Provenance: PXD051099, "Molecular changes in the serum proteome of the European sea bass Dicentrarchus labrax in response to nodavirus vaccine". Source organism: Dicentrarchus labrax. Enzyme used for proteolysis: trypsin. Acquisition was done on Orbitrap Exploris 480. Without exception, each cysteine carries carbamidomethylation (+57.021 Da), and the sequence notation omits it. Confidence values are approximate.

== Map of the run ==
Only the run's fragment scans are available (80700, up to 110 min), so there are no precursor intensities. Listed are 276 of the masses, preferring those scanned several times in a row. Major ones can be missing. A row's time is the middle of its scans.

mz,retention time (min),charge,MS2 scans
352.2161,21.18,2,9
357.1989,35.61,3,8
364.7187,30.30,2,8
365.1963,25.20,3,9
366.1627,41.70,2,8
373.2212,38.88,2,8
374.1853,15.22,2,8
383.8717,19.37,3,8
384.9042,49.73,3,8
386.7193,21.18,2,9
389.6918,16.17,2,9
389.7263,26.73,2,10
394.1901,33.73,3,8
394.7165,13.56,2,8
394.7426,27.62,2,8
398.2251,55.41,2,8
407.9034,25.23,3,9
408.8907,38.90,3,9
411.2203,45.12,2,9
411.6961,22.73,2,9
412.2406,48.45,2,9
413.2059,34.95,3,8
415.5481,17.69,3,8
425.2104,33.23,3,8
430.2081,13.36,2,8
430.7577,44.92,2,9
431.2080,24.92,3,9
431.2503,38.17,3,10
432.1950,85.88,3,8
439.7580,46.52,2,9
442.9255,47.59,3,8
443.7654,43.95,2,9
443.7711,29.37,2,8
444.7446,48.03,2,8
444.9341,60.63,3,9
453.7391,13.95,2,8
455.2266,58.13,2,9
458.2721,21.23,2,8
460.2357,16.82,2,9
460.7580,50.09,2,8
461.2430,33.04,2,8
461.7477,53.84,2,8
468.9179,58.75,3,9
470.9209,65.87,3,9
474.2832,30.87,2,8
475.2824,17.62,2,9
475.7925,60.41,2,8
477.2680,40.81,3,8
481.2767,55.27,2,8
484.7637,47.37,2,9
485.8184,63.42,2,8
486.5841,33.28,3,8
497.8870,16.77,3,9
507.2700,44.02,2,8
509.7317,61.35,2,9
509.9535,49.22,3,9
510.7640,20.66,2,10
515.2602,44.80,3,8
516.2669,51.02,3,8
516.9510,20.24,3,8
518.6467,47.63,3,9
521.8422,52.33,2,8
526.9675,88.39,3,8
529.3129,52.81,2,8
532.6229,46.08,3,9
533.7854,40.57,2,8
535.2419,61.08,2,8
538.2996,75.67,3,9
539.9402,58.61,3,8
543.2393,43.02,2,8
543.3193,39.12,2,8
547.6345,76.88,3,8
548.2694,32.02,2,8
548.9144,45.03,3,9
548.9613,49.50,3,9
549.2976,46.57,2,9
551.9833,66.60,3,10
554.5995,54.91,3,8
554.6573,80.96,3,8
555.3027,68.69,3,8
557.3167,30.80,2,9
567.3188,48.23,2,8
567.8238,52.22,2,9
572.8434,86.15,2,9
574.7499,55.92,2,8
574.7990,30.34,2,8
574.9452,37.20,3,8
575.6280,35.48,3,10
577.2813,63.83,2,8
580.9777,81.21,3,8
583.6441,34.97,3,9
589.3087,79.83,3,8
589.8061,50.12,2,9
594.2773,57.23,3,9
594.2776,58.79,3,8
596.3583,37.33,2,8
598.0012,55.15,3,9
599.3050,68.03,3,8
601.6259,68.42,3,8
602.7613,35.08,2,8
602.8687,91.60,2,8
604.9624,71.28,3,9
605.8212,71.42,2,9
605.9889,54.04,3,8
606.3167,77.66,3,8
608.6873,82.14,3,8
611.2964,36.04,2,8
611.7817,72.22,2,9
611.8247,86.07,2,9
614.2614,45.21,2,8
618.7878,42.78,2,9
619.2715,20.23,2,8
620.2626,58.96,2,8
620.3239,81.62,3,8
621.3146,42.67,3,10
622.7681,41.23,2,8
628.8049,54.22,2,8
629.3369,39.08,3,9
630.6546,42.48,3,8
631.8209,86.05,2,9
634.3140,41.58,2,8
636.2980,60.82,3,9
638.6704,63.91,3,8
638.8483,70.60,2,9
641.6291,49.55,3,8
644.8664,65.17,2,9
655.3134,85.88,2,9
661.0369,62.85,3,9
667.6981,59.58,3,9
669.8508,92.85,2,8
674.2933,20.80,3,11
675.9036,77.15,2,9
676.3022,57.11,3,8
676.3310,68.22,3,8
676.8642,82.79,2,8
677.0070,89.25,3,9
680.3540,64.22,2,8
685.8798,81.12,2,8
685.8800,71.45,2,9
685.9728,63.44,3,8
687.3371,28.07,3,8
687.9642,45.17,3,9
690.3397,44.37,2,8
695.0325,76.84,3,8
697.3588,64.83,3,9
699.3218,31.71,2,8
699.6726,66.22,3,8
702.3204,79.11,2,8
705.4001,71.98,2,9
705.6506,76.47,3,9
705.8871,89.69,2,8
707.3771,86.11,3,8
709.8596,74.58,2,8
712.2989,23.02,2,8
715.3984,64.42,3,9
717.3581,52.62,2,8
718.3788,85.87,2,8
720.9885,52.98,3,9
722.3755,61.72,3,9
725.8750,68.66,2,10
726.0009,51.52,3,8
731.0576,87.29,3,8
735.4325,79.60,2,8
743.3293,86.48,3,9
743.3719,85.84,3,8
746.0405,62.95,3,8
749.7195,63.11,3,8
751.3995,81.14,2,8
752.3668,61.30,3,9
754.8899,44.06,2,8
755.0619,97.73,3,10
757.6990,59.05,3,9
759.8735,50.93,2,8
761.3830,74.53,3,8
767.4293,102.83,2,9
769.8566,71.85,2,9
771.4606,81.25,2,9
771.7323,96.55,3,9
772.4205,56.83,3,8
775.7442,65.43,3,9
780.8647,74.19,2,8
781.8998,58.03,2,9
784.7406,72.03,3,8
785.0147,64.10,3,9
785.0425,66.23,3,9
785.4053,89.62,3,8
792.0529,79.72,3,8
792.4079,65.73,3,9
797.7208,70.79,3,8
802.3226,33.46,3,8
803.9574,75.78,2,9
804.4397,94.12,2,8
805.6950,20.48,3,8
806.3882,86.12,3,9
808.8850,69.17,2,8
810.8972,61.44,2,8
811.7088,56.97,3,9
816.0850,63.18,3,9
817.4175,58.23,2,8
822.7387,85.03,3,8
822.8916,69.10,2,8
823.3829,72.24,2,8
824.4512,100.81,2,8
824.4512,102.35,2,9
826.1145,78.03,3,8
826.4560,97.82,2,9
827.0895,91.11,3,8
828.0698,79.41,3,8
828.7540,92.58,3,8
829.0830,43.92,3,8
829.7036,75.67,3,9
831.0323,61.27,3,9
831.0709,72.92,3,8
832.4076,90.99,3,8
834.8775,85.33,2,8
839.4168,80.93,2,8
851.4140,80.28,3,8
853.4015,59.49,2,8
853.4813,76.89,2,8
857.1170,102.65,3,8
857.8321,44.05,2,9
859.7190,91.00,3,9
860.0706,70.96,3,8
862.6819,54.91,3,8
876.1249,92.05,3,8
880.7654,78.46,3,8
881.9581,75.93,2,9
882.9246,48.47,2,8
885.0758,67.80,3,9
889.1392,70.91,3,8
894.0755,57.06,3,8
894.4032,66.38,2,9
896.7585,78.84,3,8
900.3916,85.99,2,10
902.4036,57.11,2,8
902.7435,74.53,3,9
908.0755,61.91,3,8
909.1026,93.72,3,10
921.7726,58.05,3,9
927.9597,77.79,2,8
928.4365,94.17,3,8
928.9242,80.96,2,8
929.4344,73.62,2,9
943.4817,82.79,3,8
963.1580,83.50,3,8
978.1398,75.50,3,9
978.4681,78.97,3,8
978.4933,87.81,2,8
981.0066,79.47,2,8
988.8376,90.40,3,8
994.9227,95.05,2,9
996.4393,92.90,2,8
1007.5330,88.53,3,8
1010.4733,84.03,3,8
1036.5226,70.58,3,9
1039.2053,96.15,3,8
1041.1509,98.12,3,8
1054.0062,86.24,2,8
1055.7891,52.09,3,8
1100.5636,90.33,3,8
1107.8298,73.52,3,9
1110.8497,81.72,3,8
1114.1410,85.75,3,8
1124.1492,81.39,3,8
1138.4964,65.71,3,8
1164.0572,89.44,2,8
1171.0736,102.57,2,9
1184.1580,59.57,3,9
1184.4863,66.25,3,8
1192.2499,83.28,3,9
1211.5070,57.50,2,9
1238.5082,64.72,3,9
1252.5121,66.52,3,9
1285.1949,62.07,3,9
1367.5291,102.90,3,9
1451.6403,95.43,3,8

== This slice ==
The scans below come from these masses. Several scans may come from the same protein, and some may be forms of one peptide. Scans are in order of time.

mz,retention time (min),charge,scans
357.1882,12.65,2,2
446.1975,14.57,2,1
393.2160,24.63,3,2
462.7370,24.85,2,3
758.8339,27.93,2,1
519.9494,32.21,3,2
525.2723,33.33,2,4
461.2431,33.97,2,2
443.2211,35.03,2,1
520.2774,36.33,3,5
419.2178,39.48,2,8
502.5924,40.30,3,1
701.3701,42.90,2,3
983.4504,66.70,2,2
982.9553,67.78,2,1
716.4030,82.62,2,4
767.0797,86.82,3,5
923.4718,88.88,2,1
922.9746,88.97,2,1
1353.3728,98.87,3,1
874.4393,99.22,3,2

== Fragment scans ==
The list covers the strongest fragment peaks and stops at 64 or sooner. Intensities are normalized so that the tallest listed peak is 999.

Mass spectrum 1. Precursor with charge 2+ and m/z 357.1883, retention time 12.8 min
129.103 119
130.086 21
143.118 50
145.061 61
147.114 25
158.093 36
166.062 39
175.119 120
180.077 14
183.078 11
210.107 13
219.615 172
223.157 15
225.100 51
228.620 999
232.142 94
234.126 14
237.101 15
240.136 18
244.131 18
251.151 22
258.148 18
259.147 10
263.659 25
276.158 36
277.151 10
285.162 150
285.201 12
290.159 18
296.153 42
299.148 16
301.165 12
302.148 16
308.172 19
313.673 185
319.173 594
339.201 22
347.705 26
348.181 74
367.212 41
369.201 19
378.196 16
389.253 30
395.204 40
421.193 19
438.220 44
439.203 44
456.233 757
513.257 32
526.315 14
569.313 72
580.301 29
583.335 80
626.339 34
Peak identities: y4++ at 228.620, y4 at 456.233, y3 at 319.173, y6++ at 313.673, y4-H2O++ at 219.615, y5++ at 285.162, y1 at 175.119, y2 at 232.142, parent-H2O++ at 348.181, y5 at 569.313, b2 at 145.061, internal HS at 225.100, y4-NH3 at 439.203, y4-H2O at 438.220, a4 at 367.212, b4 at 395.204, y5-H2O++ at 276.158, y1-NH3 at 158.093, y6 at 626.339, internal IH at 251.151, internal GIH at 308.172, b3-H2O at 240.136, b3 at 258.148, y3-NH3 at 302.148, internal IH-CO at 223.157, y3-H2O at 301.165
Top candidate: SGIHSGR - 0.99

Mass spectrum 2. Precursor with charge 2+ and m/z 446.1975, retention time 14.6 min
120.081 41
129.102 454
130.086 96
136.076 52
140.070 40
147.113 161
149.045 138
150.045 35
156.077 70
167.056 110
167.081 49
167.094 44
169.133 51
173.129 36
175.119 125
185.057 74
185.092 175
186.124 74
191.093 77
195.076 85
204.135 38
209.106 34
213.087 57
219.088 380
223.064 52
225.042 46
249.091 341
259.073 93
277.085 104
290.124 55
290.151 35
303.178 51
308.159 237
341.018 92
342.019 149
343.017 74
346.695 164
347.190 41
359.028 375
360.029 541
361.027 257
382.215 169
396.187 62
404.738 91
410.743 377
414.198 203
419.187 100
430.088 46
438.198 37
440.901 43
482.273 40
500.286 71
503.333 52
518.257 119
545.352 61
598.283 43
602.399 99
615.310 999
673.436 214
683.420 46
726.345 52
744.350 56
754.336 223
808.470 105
Peak identities: y5 at 615.310, a2 at 249.091, y5++ at 308.159, parent-CH4SO++ at 414.198, y4 at 518.257, b2 at 277.085, y3 at 419.187, b2-H2O at 259.073, b2-CH4SO at 213.087, y6 at 744.350, y6-H2O at 726.345, y5-NH3 at 598.283, internal PVER at 482.273, y2 at 290.151
Top candidate: M[Oxidation]EPVERD - 0.99

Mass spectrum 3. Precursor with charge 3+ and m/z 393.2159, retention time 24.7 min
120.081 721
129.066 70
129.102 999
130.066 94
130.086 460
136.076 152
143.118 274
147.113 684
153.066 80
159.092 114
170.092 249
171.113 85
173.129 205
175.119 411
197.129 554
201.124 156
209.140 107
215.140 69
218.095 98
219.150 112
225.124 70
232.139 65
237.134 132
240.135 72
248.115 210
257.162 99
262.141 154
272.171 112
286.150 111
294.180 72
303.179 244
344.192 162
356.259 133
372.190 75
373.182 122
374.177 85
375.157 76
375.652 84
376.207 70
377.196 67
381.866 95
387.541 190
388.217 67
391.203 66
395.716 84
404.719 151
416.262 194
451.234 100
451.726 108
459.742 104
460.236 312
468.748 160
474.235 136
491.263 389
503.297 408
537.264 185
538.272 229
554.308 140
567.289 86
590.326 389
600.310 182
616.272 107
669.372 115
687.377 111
Peak identities: b2-H2O++ at 120.081, y1 at 175.119, y4 at 503.297, b4 at 491.263, y5 at 590.326, y2 at 303.179, y3 at 416.262, parent-NH3+++ at 387.541, b3 at 344.192, b4-NH3 at 474.235, b7-NH3++ at 373.182, y6-H2O at 669.372, y6 at 687.377, y2-NH3 at 286.150, b2 at 257.162, b2-NH3 at 240.135
Top candidate: KQSFPSSLQR - 0.99

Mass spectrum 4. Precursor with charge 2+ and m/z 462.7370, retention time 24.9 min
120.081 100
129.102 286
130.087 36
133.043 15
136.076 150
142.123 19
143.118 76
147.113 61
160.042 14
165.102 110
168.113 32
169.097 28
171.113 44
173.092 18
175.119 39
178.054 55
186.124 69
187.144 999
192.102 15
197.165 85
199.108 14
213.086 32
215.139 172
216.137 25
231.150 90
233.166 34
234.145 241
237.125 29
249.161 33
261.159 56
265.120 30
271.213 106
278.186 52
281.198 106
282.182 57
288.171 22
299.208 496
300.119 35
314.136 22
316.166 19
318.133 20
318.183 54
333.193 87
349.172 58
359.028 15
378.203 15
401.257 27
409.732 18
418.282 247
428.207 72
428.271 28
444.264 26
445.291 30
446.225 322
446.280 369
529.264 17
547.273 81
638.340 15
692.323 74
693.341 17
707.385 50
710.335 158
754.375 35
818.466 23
Peak identities: a2 at 187.144, y4 at 446.225, y1-H2O at 129.102, y2 at 234.145, b2 at 215.139, y6 at 710.335, immonium Y at 136.076, y5 at 547.273, y6-H2O at 692.323, y1 at 147.113, y3 at 349.172, internal TP-CO at 171.113, y1-NH3 at 130.087, internal PN[Deamidated]S at 300.119, internal PN[Deamidated] at 213.086, internal YT at 265.120, internal YT-CO at 237.125, y2-H2O at 216.137, internal TPN[Deamidated] at 314.136, y5-H2O at 529.264, b3 at 378.203, internal TP at 199.108
Top candidate: TLYTPN[Deamidated]SK - 0.99

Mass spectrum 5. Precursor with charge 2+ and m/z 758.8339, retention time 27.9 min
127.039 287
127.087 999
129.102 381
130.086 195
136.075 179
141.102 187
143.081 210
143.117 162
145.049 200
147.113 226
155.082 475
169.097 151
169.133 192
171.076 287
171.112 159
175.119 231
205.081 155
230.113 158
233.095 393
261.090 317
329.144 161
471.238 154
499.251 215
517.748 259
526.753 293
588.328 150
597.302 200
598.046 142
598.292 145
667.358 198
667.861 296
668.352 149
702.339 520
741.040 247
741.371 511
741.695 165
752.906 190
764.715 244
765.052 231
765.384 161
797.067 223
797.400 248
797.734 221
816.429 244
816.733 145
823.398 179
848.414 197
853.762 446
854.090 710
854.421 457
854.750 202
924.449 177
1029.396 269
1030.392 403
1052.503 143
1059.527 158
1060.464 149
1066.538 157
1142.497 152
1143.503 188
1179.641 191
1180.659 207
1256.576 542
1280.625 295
Peak identities: no ion series assigned
Top candidate: unassigned

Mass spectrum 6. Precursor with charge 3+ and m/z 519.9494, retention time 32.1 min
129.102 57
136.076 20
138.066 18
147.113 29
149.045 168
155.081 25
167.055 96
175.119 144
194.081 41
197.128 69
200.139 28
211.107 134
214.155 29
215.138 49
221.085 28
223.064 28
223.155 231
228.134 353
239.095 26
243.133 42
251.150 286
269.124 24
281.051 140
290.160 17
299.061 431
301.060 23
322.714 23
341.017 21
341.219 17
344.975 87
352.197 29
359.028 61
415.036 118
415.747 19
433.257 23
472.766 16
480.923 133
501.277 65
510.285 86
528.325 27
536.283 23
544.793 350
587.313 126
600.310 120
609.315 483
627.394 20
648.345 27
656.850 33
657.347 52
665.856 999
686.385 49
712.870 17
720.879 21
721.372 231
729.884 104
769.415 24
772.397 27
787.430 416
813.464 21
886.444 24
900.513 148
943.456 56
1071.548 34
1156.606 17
Peak identities: y12++ at 665.856, y11++ at 609.315, b2 at 228.134, y10++ at 544.793, y13-NH3++ at 721.372, y1 at 175.119, b2-NH3 at 211.107, y11-H2O++ at 600.310, y13++ at 729.884, internal TL-H2O at 197.128, y9++ at 501.277, y12-NH3++ at 657.347, internal TL at 215.138, internal IE at 243.133, y10-NH3 at 1071.548, y12-H2O++ at 656.850, a2 at 200.139, y4-NH3 at 528.325, y10-NH3++ at 536.283, y5++ at 322.714, y7-NH3 at 813.464, y13-H2O++ at 720.879, y5-NH3 at 627.394, y7++ at 415.747, b3 at 341.219, y8++ at 472.766
Top candidate: VQIESGNGEVTLRR - 0.99
Likely interfering peptide: HLTVPVSER (2+), giving b2 at 251.150, b3 at 352.197, y5 at 587.313, y6 at 686.385, y7 at 787.430, y8 at 900.513

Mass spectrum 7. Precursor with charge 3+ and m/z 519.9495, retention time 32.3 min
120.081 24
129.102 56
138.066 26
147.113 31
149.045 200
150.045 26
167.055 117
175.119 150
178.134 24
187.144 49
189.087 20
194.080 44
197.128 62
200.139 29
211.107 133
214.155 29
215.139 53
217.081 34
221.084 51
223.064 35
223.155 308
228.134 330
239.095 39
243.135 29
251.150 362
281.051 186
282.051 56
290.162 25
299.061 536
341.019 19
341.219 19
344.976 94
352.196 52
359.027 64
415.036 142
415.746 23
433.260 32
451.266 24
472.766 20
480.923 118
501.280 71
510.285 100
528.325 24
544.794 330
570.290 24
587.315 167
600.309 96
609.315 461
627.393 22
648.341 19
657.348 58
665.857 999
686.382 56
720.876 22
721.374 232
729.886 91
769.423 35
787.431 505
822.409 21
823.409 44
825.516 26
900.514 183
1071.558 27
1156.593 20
Same precursor as scan 6 and at about the same time. The peaks in common include scan 6's y1, y7++, y8++, y9++, y10++, y11++, y12++ and y13++.
Peak identities: y12++ at 665.857, y11++ at 609.315, b2 at 228.134, y10++ at 544.794, y13-NH3++ at 721.374, y1 at 175.119, b2-NH3 at 211.107, y11-H2O++ at 600.309, y13++ at 729.886, y9++ at 501.280, internal TL-H2O at 197.128, y12-NH3++ at 657.348, internal TL at 215.139, internal TL-CO at 187.144, internal ES at 217.081, internal IE at 243.135, a2 at 200.139, y10-NH3 at 1071.558, y4-NH3 at 528.325, y7++ at 415.746, y13-H2O++ at 720.876, y5-NH3 at 627.393, y8++ at 472.766, internal ES-CO at 189.087, b3 at 341.219
Top candidate: VQIESGNGEVTLRR - 0.99
Likely interfering peptide: HLTVPVSER (2+), giving b2 at 251.150, b3 at 352.196, b4 at 451.266, y5 at 587.315, y6 at 686.382, y7 at 787.431, y8 at 900.514

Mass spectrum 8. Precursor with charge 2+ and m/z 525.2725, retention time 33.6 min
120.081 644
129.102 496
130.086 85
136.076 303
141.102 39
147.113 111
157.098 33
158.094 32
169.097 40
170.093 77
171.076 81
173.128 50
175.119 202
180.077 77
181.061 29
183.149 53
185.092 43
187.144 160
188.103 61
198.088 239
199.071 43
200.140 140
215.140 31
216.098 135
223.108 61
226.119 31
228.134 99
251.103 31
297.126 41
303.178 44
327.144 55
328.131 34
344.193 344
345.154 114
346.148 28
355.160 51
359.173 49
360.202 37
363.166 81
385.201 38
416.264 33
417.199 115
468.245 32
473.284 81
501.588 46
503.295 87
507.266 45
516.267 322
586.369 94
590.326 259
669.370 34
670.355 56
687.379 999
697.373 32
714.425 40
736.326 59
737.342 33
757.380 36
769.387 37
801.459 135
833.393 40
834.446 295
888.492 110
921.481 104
Relative to scan 3, this peptide measures about 128.10 Da lighter. The peaks in common include scan 3's y1, y2, y3, y4, y5 and y6. Shifted by that mass: that scan's b3 to 216.098 (b2 here), b4 to 363.166 (b3 here).
Peak identities: y6 at 687.379, immonium F at 120.081, y6++ at 344.193, parent-H2O++ at 516.267, y7 at 834.446, y5 at 590.326, b2-H2O at 198.088, y1 at 175.119, b2 at 216.098, b3-H2O at 345.154, y8 at 921.481, y4 at 503.295, b3 at 363.166, a2 at 188.103, y6-NH3 at 670.355, y2 at 303.178, internal PS at 185.092, b2-NH3 at 199.071, y6-H2O at 669.370, y3 at 416.264, internal PS-CO at 157.098, y1-NH3 at 158.094
Top candidate: QSFPSSLQR - 0.99

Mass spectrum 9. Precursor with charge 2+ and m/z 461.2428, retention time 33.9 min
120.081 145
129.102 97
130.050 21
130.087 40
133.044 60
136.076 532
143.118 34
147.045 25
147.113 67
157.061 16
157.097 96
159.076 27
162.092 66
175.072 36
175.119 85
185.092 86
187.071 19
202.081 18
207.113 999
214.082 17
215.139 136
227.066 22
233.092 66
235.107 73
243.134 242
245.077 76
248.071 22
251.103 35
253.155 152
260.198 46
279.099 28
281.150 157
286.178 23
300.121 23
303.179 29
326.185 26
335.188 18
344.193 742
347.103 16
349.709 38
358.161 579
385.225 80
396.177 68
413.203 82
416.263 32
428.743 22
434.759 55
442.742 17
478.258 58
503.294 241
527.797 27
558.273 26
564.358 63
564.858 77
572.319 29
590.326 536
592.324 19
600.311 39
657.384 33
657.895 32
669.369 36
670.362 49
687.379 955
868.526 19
Compared with scan 8, the neutral mass is about 128.06 Da lighter. Recurring here: scan 8's y1, y2, y3, y4, y5, y6 and y6++. Moved by the same mass: that scan's b3 to 235.107 (b2 here).
Peak identities: a2 at 207.113, y6 at 687.379, y6++ at 344.193, y5 at 590.326, y4 at 503.294, immonium F at 120.081, internal PS-CO at 157.097, internal PS at 185.092, y1 at 175.119, b2 at 235.107, internal SS at 175.072, y6-H2O at 669.369, y3 at 416.263, y5-H2O at 572.319, y2 at 303.179, y6-H2O++ at 335.188, internal SS-H2O at 157.061
Top candidate: SFPSSLQR - 0.99

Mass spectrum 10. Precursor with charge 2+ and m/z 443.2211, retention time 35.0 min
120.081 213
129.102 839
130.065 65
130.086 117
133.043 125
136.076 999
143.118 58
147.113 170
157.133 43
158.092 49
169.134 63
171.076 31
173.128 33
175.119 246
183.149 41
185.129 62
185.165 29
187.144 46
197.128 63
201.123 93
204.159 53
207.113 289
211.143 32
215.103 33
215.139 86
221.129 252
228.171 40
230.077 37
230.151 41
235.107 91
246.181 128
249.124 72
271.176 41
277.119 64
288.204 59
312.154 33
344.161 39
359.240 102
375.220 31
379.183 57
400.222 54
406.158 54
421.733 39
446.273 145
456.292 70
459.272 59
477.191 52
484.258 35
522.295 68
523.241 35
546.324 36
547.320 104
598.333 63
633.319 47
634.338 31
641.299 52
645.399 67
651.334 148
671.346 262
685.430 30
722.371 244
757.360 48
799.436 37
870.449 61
Peak identities: immonium Y at 136.076, y1-H2O at 129.102, a2 at 207.113, y6 at 722.371, immonium F at 120.081, y1 at 147.113, y5 at 651.334, y2 at 246.181, y1-NH3 at 130.086, b2 at 235.107, y4 at 522.295, internal EFE at 406.158, y5-H2O at 633.319, y2-H2O at 228.171, y3 at 375.220
Top candidate: YAEFEVK - 0.99

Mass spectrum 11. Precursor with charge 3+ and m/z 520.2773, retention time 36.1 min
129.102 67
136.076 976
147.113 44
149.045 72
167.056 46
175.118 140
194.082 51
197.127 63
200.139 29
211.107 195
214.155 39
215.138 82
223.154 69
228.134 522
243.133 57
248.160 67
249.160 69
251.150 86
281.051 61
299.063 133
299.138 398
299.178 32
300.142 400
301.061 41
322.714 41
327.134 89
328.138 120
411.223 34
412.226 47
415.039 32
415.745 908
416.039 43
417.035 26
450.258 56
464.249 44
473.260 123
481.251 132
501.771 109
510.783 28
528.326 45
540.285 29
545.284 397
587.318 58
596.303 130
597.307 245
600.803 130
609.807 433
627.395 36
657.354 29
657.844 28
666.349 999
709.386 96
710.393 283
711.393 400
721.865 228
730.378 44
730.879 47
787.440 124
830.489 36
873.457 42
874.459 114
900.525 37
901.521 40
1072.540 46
Compared with scan 7, this peptide measures about 0.98 Da heavier. The peaks in common include that scan's b2, y1 and y7++. Moved by the same mass, divided by the ion's charge: scan 7's y8++ to 473.260, y9++ to 501.771, y10++ to 545.284, y11++ to 609.807, y12++ to 666.349.
Peak identities: y12++ at 666.349, y7++ at 415.745, b2 at 228.134, y11++ at 609.807, y10++ at 545.284, y13-NH3++ at 721.865, b2-NH3 at 211.107, y1 at 175.118, y11-H2O++ at 600.803, b6-H2O at 596.303, y8++ at 473.260, y9++ at 501.771, internal TL at 215.138, internal TL-H2O at 197.127, internal IE at 243.133, y13++ 13C at 730.879, y10-NH3 at 1072.540, y4-NH3 at 528.326, y13++ at 730.378, y8-H2O++ at 464.249, y5++ at 322.714, y7 at 830.489, y5-NH3 at 627.395, a2 at 200.139
Top candidate: VQIESGN[Deamidated]GEVTLRR - 0.99

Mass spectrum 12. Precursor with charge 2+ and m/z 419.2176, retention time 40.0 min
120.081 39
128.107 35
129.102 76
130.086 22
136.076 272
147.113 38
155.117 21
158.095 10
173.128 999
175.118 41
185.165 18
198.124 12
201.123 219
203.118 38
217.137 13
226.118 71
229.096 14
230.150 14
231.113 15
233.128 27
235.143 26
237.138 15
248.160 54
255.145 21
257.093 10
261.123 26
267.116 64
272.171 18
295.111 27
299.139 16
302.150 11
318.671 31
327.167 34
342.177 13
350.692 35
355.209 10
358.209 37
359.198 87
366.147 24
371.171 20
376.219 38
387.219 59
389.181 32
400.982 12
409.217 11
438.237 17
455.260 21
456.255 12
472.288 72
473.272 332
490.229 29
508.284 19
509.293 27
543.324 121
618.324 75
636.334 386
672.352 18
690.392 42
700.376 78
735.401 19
Peak identities: y5 at 543.324, y4 at 472.288, a2 at 267.116, parent-CH4SO++ at 387.219, y6 at 690.392, y1 at 175.118, immonium F at 120.081, b2 at 295.111, b3 at 366.147, y4-NH3 at 455.260, y2-NH3 at 255.145, y2 at 272.171, b2-CH4SO at 231.113, y3-NH3 at 342.177, b3-CH4SO at 302.150
Top candidate: M[Oxidation]FALSPR - 0.99

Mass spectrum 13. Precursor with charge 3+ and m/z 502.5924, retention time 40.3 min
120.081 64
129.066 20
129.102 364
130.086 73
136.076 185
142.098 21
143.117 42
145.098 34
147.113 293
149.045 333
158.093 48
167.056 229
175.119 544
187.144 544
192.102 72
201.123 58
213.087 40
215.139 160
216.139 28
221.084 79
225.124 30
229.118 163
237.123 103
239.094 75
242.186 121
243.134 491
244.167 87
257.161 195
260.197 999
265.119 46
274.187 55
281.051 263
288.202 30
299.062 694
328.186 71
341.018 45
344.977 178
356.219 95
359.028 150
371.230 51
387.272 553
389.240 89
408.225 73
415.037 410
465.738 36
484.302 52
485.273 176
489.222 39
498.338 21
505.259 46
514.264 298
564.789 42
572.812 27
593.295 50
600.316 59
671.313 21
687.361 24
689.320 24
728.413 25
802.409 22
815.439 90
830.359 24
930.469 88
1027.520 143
Relative to scan 4, the neutral mass is about 581.30 Da heavier. Recurring here: scan 4's b2. Moved by the same mass: that scan's y1 to 728.413 (y5 here), y2 to 815.439 (y6 here), y3 to 930.469 (y7 here), y4 to 1027.520 (y8 here).
Peak identities: y1 at 175.119, a2 at 187.144, y8++ at 514.264, immonium Y at 136.076, b2 at 215.139, y8 at 1027.520, y6 at 815.439, y7 at 930.469, y6++ at 408.225, y4 at 600.316, y1-NH3 at 158.093, y8-H2O++ at 505.259, y9++ at 564.789, y7++ at 465.738, y5 at 728.413
Top candidate: TLYTPN[Deamidated]SKVYYR - 0.99

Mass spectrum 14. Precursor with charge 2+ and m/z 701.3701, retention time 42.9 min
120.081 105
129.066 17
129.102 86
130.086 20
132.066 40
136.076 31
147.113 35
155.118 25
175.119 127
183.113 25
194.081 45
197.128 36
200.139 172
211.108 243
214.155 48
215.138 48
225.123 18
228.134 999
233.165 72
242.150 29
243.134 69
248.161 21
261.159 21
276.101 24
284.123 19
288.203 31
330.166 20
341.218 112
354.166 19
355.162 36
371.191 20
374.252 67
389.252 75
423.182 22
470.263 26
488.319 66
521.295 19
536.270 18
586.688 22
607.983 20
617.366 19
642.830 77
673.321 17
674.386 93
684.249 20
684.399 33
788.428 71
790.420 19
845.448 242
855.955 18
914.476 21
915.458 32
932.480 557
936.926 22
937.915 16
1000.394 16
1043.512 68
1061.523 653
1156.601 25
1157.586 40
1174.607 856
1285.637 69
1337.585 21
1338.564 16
Compared with scan 6, this peptide measures about 156.10 Da lighter. Shared peaks include scan 6's b2, b3 and y1.
Peak identities: b2 at 228.134, y11 at 1174.607, y10 at 1061.523, y9 at 932.480, b2-NH3 at 211.108, y8 at 845.448, a2 at 200.139, y1 at 175.119, b3 at 341.218, y6 at 674.386, y12-H2O++ at 642.830, y3 at 389.252, y7 at 788.428, internal IE at 243.134, y12-NH3 at 1285.637, y10-H2O at 1043.512, y4 at 488.319, internal QI-CO at 214.155, internal TL at 215.138, y11-NH3 at 1157.586, internal TL-H2O at 197.128, y9-NH3 at 915.458, y2 at 288.203, internal QI at 242.150, b4 at 470.263, y11-H2O at 1156.601, y9-H2O at 914.476, internal QIE at 371.191, internal IES at 330.166, y5 at 617.366, internal IE-H2O at 225.123
Top candidate: VQIESGNGEVTLR - 0.99

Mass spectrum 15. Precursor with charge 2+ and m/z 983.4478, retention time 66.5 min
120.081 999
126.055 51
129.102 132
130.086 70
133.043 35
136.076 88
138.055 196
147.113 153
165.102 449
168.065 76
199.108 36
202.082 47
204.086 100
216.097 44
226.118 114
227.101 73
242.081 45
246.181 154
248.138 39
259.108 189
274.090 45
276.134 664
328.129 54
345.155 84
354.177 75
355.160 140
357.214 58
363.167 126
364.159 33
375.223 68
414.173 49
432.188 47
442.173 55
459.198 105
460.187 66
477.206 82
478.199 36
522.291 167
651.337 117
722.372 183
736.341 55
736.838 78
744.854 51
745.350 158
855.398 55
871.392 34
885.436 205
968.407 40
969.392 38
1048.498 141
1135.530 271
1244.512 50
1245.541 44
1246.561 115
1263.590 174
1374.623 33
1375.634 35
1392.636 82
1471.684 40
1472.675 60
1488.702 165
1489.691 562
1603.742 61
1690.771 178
Against scan 10, the neutral mass is about 1080.45 Da heavier. The peaks in common include that scan's y1, y2, y3, y4, y5 and y6.
Peak identities: immonium F at 120.081, b2 at 276.134, y12 at 1489.691, y9 at 1135.530, y7 at 885.436, b2-NH3 at 259.108, y6 at 722.372, y14 at 1690.771, y10 at 1263.590, y4 at 522.291, y12++ at 745.350, y2 at 246.181, y1 at 147.113, y8 at 1048.498, internal PQ[Deamidated]Q at 355.160, y1-H2O at 129.102, b3 at 363.167, y5 at 651.337, y10-NH3 at 1246.561, b4-H2O at 459.198, immonium Y at 136.076, b3-H2O at 345.155, b4 at 477.206, y11 at 1392.636, y12-NH3++ at 736.838, internal PQ[Deamidated] at 227.101, y1-NH3 at 130.086, y3 at 375.223, b4-NH3 at 460.187, y13 at 1603.742, y12-NH3 at 1472.675, y3-H2O at 357.214, y12-H2O++ at 736.341, b10 at 1244.512, internal SN at 202.082, internal QS at 216.097, y12-H2O at 1471.684, a2 at 248.138, internal PQ[Deamidated]-CO at 199.108, y11-H2O 13C at 1375.634, y11-H2O at 1374.623
Top candidate: FQSNPQ[Deamidated]QSYYAEFEVK - 0.98

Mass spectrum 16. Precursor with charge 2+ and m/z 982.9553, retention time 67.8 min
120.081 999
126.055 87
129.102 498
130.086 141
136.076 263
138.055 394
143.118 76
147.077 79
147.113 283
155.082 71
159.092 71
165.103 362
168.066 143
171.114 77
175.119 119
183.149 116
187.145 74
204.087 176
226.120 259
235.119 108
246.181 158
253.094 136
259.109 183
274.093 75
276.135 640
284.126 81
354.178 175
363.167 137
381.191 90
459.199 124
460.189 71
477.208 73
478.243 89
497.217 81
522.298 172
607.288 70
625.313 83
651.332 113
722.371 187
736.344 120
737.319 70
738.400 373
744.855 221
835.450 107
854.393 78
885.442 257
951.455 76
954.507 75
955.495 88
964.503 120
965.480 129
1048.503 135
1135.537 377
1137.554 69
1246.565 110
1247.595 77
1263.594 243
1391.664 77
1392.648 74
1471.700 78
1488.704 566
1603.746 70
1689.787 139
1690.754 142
Against scan 15, the neutral mass is about 0.99 Da lighter. Shared peaks include that scan's y2, y4, y5, y6, y7, y8, y9 and y10. Moved by the same mass, divided by the ion's charge: scan 15's y11 to 1391.664, y12 to 1488.704, y12++ to 744.855, y14 to 1689.787.
Peak identities: immonium F at 120.081, b2 at 276.135, y12 at 1488.704, y1-H2O at 129.102, y9 at 1135.537, y1 at 147.113, immonium Y at 136.076, internal PQ at 226.120, y7 at 885.442, y10 at 1263.594, y12++ at 744.855, y6 at 722.371, b2-NH3 at 259.109, internal PQQ at 354.178, y4 at 522.298, y2 at 246.181, y1-NH3 at 130.086, y14 at 1689.787, b3 at 363.167, y8 at 1048.503, b4-H2O at 459.199, y12-NH3++ at 736.344, y5 at 651.332, y10-NH3 at 1246.565, y12-NH3 at 1471.700, y11 at 1391.664, b4 at 477.208, b4-NH3 at 460.189
Top candidate: FQSNPQQSYYAEFEVK - 0.99

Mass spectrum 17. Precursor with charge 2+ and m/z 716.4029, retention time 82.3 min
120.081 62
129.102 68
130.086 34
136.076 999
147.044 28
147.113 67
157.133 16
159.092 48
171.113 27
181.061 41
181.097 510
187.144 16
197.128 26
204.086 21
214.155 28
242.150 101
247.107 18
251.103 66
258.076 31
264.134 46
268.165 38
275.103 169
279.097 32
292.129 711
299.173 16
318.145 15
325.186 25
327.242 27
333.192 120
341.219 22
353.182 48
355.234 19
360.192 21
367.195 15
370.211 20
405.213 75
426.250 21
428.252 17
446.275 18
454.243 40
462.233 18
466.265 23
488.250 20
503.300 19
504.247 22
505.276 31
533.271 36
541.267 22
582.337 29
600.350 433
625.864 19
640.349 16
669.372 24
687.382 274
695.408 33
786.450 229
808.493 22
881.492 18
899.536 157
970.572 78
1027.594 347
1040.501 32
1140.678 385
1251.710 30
Peak identities: immonium Y at 136.076, b2 at 292.129, y5 at 600.350, y11 at 1140.678, y10 at 1027.594, y6 at 687.382, y7 at 786.450, b2-NH3 at 275.103, y8 at 899.536, y2 at 333.192, internal QL at 242.150, y9 at 970.572, b3 at 405.213, y1-H2O at 129.102, y1 at 147.113, immonium W at 159.092, a2 at 264.134, internal PGLW at 454.243, internal PGL at 268.165, b5 at 533.271, y1-NH3 at 130.086, a5 at 505.276, y12-NH3 at 1251.710, internal QL-CO at 214.155, internal LG at 171.113, y6-H2O at 669.372, internal GAIV at 341.219, internal QLGA at 370.211, y12-H2O++ at 625.864, y4 at 503.300, internal LGAI at 355.234, y3 at 446.275, b4 at 462.233, internal QLG at 299.173
Top candidate: YQLGAIVSPGLWK - 0.99

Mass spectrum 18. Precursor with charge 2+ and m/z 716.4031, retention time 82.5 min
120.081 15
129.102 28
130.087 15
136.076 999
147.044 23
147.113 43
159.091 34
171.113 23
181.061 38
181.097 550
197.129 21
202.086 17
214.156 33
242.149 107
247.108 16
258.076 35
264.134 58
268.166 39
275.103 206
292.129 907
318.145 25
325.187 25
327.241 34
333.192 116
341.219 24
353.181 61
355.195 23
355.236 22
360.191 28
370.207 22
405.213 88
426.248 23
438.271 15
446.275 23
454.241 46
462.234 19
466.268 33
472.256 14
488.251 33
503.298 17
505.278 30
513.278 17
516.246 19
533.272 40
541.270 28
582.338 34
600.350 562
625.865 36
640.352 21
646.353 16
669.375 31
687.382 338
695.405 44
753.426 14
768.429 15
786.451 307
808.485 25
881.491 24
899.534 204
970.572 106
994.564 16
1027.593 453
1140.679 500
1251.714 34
Same precursor as scan 17 and at about the same time. Shared peaks include that scan's y4, y5, y6, y7, y8, y9, y10 and y11.
Peak identities: immonium Y at 136.076, b2 at 292.129, y5 at 600.350, y11 at 1140.679, y10 at 1027.593, y6 at 687.382, y7 at 786.451, b2-NH3 at 275.103, y8 at 899.534, y2 at 333.192, internal QL at 242.149, y9 at 970.572, b3 at 405.213, a2 at 264.134, y1 at 147.113, b5 at 533.272, internal PGL at 268.166, y12-H2O++ at 625.865, immonium W at 159.091, y12-NH3 at 1251.714, internal QL-CO at 214.156, y6-H2O at 669.375, a5 at 505.278, y1-H2O at 129.102, internal GAIV at 341.219, internal SPGL at 355.195, y3 at 446.275, internal LG at 171.113, internal QLGA at 370.207, internal LGAI at 355.236, b4 at 462.234, b5-NH3 at 516.246, y4 at 503.298, b6 at 646.353, y1-NH3 at 130.087
Top candidate: YQLGAIVSPGLWK - 0.99

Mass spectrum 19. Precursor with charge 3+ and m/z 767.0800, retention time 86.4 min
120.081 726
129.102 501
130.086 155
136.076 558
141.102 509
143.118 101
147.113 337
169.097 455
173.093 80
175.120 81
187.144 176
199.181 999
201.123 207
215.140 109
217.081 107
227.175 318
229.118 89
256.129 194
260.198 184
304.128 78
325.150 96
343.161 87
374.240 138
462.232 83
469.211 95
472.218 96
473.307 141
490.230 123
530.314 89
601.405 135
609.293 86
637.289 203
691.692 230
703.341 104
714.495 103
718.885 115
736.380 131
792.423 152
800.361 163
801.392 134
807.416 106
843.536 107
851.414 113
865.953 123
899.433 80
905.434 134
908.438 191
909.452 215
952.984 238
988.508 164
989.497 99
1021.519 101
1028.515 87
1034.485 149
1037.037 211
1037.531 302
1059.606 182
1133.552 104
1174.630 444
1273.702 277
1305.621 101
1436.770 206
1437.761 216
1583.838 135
Peak identities: a2 at 199.181, immonium F at 120.081, immonium Y at 136.076, internal PA-CO at 141.102, y1-H2O at 129.102, internal PA at 169.097, y10 at 1174.630, y1 at 147.113, b2 at 227.175, y18++ 13C at 1037.531, y11 at 1273.702, y16++ at 952.984, y18+++ at 691.692, y12 13C at 1437.761, y18++ at 1037.037, y12 at 1436.770, internal PAS at 256.129, y2 at 260.198, y9 at 1059.606, y17++ at 988.508, y1-NH3 at 130.086, y13++ at 792.423, y4 at 473.307, y3 at 374.240, y13 at 1583.838, y5 at 601.405, y14++ at 865.953, internal PASSF at 490.230, y12++ at 718.885, internal SE at 217.081, y7 at 843.536, y6 at 714.495, internal SSFF at 469.211, y9++ at 530.314, internal PASS at 343.161, y18-NH3++ at 1028.515
Top candidate: LIPASSFFYVDSEELKVNIK - 0.99

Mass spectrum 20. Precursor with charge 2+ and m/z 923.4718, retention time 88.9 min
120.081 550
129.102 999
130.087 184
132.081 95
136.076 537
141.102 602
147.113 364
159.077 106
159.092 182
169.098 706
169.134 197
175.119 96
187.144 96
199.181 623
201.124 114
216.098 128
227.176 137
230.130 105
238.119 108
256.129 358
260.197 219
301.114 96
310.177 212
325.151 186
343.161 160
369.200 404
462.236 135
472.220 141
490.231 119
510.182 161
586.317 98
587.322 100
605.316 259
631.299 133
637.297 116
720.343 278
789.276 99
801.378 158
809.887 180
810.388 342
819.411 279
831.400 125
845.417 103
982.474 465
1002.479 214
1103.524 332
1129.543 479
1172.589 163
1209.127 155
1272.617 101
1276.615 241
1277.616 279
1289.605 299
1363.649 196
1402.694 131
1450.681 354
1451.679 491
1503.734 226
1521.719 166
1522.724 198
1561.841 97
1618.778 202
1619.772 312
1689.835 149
Peak identities: y1-H2O at 129.102, a2 at 199.181, immonium F at 120.081, immonium Y at 136.076, y12 13C at 1451.679, y9 at 1129.543, y8 at 982.474, y1 at 147.113, internal PAS at 256.129, y12 at 1450.681, y14++ 13C at 810.388, y14 13C at 1619.772, y7 at 819.411, y10 13C at 1277.616, y6 at 720.343, y5 at 605.316, y10 at 1276.615, y2 at 260.197, y14 at 1618.778, y13 13C at 1522.724, y11 at 1363.649, y1-NH3 at 130.087, y14++ at 809.887, y13 at 1521.719, internal PASS at 343.161, y14-NH3++ at 801.378, b2 at 227.176, internal PASSF at 490.231, internal PASSFF at 637.297, internal PAS-H2O at 238.119
Top candidate: LIPASSFFYVDSEELK at M+1 - 0.99

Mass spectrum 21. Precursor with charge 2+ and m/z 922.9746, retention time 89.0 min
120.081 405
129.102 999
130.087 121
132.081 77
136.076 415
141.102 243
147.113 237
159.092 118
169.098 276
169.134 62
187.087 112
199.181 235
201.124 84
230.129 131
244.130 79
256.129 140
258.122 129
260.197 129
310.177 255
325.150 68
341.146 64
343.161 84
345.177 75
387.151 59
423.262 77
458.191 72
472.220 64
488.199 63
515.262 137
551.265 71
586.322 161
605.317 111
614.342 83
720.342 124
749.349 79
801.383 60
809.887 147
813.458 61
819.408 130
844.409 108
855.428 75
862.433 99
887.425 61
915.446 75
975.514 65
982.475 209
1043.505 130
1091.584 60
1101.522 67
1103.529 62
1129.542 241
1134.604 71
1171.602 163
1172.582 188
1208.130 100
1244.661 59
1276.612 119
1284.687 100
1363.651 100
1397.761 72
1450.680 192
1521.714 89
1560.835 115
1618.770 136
Relative to scan 19, the neutral mass is about 454.28 Da lighter. The peaks in common include scan 19's y1 and y2. Shifted by that mass: scan 19's y9 to 605.317 (y5 here), y10 to 720.342 (y6 here), y11 to 819.408 (y7 here), y12 to 982.475 (y8 here), y13 to 1129.542 (y9 here).
Peak identities: y1-H2O at 129.102, immonium Y at 136.076, immonium F at 120.081, y9 at 1129.542, y1 at 147.113, a2 at 199.181, y8 at 982.475, y12 at 1450.680, y14++ at 809.887, internal PAS at 256.129, y14 at 1618.770, y7 at 819.408, y2 at 260.197, y6 at 720.342, y1-NH3 at 130.087, y10 at 1276.612, y5 at 605.317, y11 at 1363.651, y13 at 1521.714, internal PASS at 343.161
Top candidate: LIPASSFFYVDSEELK - 0.90

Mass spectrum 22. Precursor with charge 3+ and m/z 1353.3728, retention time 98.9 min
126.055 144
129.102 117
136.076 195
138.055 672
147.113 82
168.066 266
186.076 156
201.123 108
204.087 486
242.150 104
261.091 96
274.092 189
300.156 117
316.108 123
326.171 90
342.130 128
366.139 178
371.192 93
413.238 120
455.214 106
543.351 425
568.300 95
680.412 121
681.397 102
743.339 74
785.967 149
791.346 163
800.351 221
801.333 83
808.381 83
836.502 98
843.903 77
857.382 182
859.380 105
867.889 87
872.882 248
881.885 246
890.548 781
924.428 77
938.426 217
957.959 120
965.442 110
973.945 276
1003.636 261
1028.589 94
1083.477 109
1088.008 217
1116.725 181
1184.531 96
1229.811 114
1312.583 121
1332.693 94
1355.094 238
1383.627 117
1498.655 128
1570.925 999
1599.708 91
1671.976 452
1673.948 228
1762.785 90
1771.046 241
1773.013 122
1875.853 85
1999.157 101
Peak identities: y14 at 1570.925, y8 at 890.548, y15 at 1671.976, y5 at 543.351, b17++ at 973.945, y9 at 1003.636, b15-H2O++ at 872.882, b15++ at 881.885, y16 at 1771.046, b14++ at 800.351, b19++ at 1088.008, b16++ at 938.426, immonium Y at 136.076, b7 at 857.382, y10 at 1116.725, b14-H2O++ at 791.346, y14++ at 785.967, b13 at 1498.655, internal DPE at 342.130, b11 at 1312.583, y6 at 680.412, internal IAID at 413.238, y1-H2O at 129.102, internal AID at 300.156, b12 at 1383.627, y11 at 1229.811, b17-NH3++ at 965.442, b9 at 1083.477, internal VT at 201.123, internal EPVE at 455.214, y18 at 1999.157, y15++ at 836.502, b2 at 261.091, b10 at 1184.531, internal PEDII at 568.300, b14 at 1599.708, internal EPV at 326.171, b15 at 1762.785, b16 at 1875.853, y1 at 147.113
Top candidate: MEPVERDPETQADTYIAIDIVTPEDIILPLHPVSLK - 0.99

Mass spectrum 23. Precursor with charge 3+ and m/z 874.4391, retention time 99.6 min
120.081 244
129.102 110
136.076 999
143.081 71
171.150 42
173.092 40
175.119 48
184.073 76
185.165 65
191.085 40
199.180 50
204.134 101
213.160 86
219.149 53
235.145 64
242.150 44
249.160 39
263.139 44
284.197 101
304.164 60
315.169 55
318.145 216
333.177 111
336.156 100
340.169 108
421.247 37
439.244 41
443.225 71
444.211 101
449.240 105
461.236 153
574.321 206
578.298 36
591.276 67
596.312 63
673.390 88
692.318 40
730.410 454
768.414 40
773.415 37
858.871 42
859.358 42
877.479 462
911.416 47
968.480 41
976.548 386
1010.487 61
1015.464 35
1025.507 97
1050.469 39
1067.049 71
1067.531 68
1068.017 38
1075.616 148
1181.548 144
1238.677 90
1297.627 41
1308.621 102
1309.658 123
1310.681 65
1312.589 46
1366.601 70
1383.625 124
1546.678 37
Peak identities: immonium Y at 136.076, y8 at 877.479, y7 at 730.410, y9 at 976.548, immonium F at 120.081, b3-H2O at 318.145, y5 at 574.321, y4 at 461.236, y10 at 1075.616, b11 at 1181.548, b13 at 1383.625, y3 at 333.177, y1-H2O at 129.102, b4 at 449.240, y2 at 204.134, y4-NH3 at 444.211, b3 at 336.156, y11 at 1238.677, y6 at 673.390, internal VI at 213.160, y4-H2O at 443.225, b13-NH3 at 1366.601, internal VI-CO at 185.165, internal YV-CO at 235.145, b5 at 596.312, b9 at 1010.487, internal VFG at 304.164, y3-H2O at 315.169, b8 at 911.416, b12 at 1312.589, internal YV at 263.139, internal IQ at 242.150, y8++ at 439.244, b2 at 173.092, a4 at 421.247, b14 at 1546.678, b5-H2O at 578.298
Top candidate: ATYLFGEEVNGMAYVVFGVIQEGK - 0.99

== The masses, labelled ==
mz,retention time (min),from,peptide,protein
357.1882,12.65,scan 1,SGIHSGR,Complement component c3-1 (F8R8R0)
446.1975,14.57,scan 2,M[Oxidation]EPVERD,Complement component c3-1 (F8R8R0)
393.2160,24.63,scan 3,KQSFPSSLQR,Complement component c3-1 (F8R8R0)
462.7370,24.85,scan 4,TLYTPN[Deamidated]SK,Complement component c3-1 (F8R8R0)
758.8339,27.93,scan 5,no label,-
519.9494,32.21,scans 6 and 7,VQIESGNGEVTLRR,Complement component c3-1 (F8R8R0)
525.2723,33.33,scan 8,QSFPSSLQR,Complement component c3-1 (F8R8R0)
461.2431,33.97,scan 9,SFPSSLQR,Complement component c3-1 (F8R8R0)
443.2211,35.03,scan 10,YAEFEVK,Complement component c3-1 (F8R8R0)
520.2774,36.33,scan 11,VQIESGN[Deamidated]GEVTLRR,Complement component c3-1 (F8R8R0)
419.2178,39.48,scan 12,M[Oxidation]FALSPR,Complement component c3-1 (F8R8R0)
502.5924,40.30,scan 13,TLYTPN[Deamidated]SKVYYR,Complement component c3-1 (F8R8R0)
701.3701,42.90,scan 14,VQIESGNGEVTLR,Complement component c3-1 (F8R8R0)
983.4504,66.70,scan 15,FQSNPQ[Deamidated]QSYYAEFEVK,Complement component c3-1 (F8R8R0)
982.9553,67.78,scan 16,FQSNPQQSYYAEFEVK,Complement component c3-1 (F8R8R0)
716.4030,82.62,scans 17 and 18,YQLGAIVSPGLWK,Complement component c3-1 (F8R8R0)
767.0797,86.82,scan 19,LIPASSFFYVDSEELKVNIK,Complement component c3-1 (F8R8R0)
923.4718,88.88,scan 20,LIPASSFFYVDSEELK at M+1,Complement component c3-1 (F8R8R0)
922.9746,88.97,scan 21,LIPASSFFYVDSEELK,Complement component c3-1 (F8R8R0)
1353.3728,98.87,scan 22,MEPVERDPETQADTYIAIDIVTPEDIILPLHPVSLK,Complement component c3-1 (F8R8R0)
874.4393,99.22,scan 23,ATYLFGEEVNGMAYVVFGVIQEGK,Complement component c3-1 (F8R8R0)

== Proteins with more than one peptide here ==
- Scans 1, 2, 3, 4, 6, 7, 8, 9, 10, 11, 12, 13, 14, 15, 16, 17, 18, 19, 20, 21, 22 and 23: 17 peptides of Complement component c3-1 (C3, F8R8R0). These scans cover residues 138-212, 217-232 and 243-310 of its 1653 residues.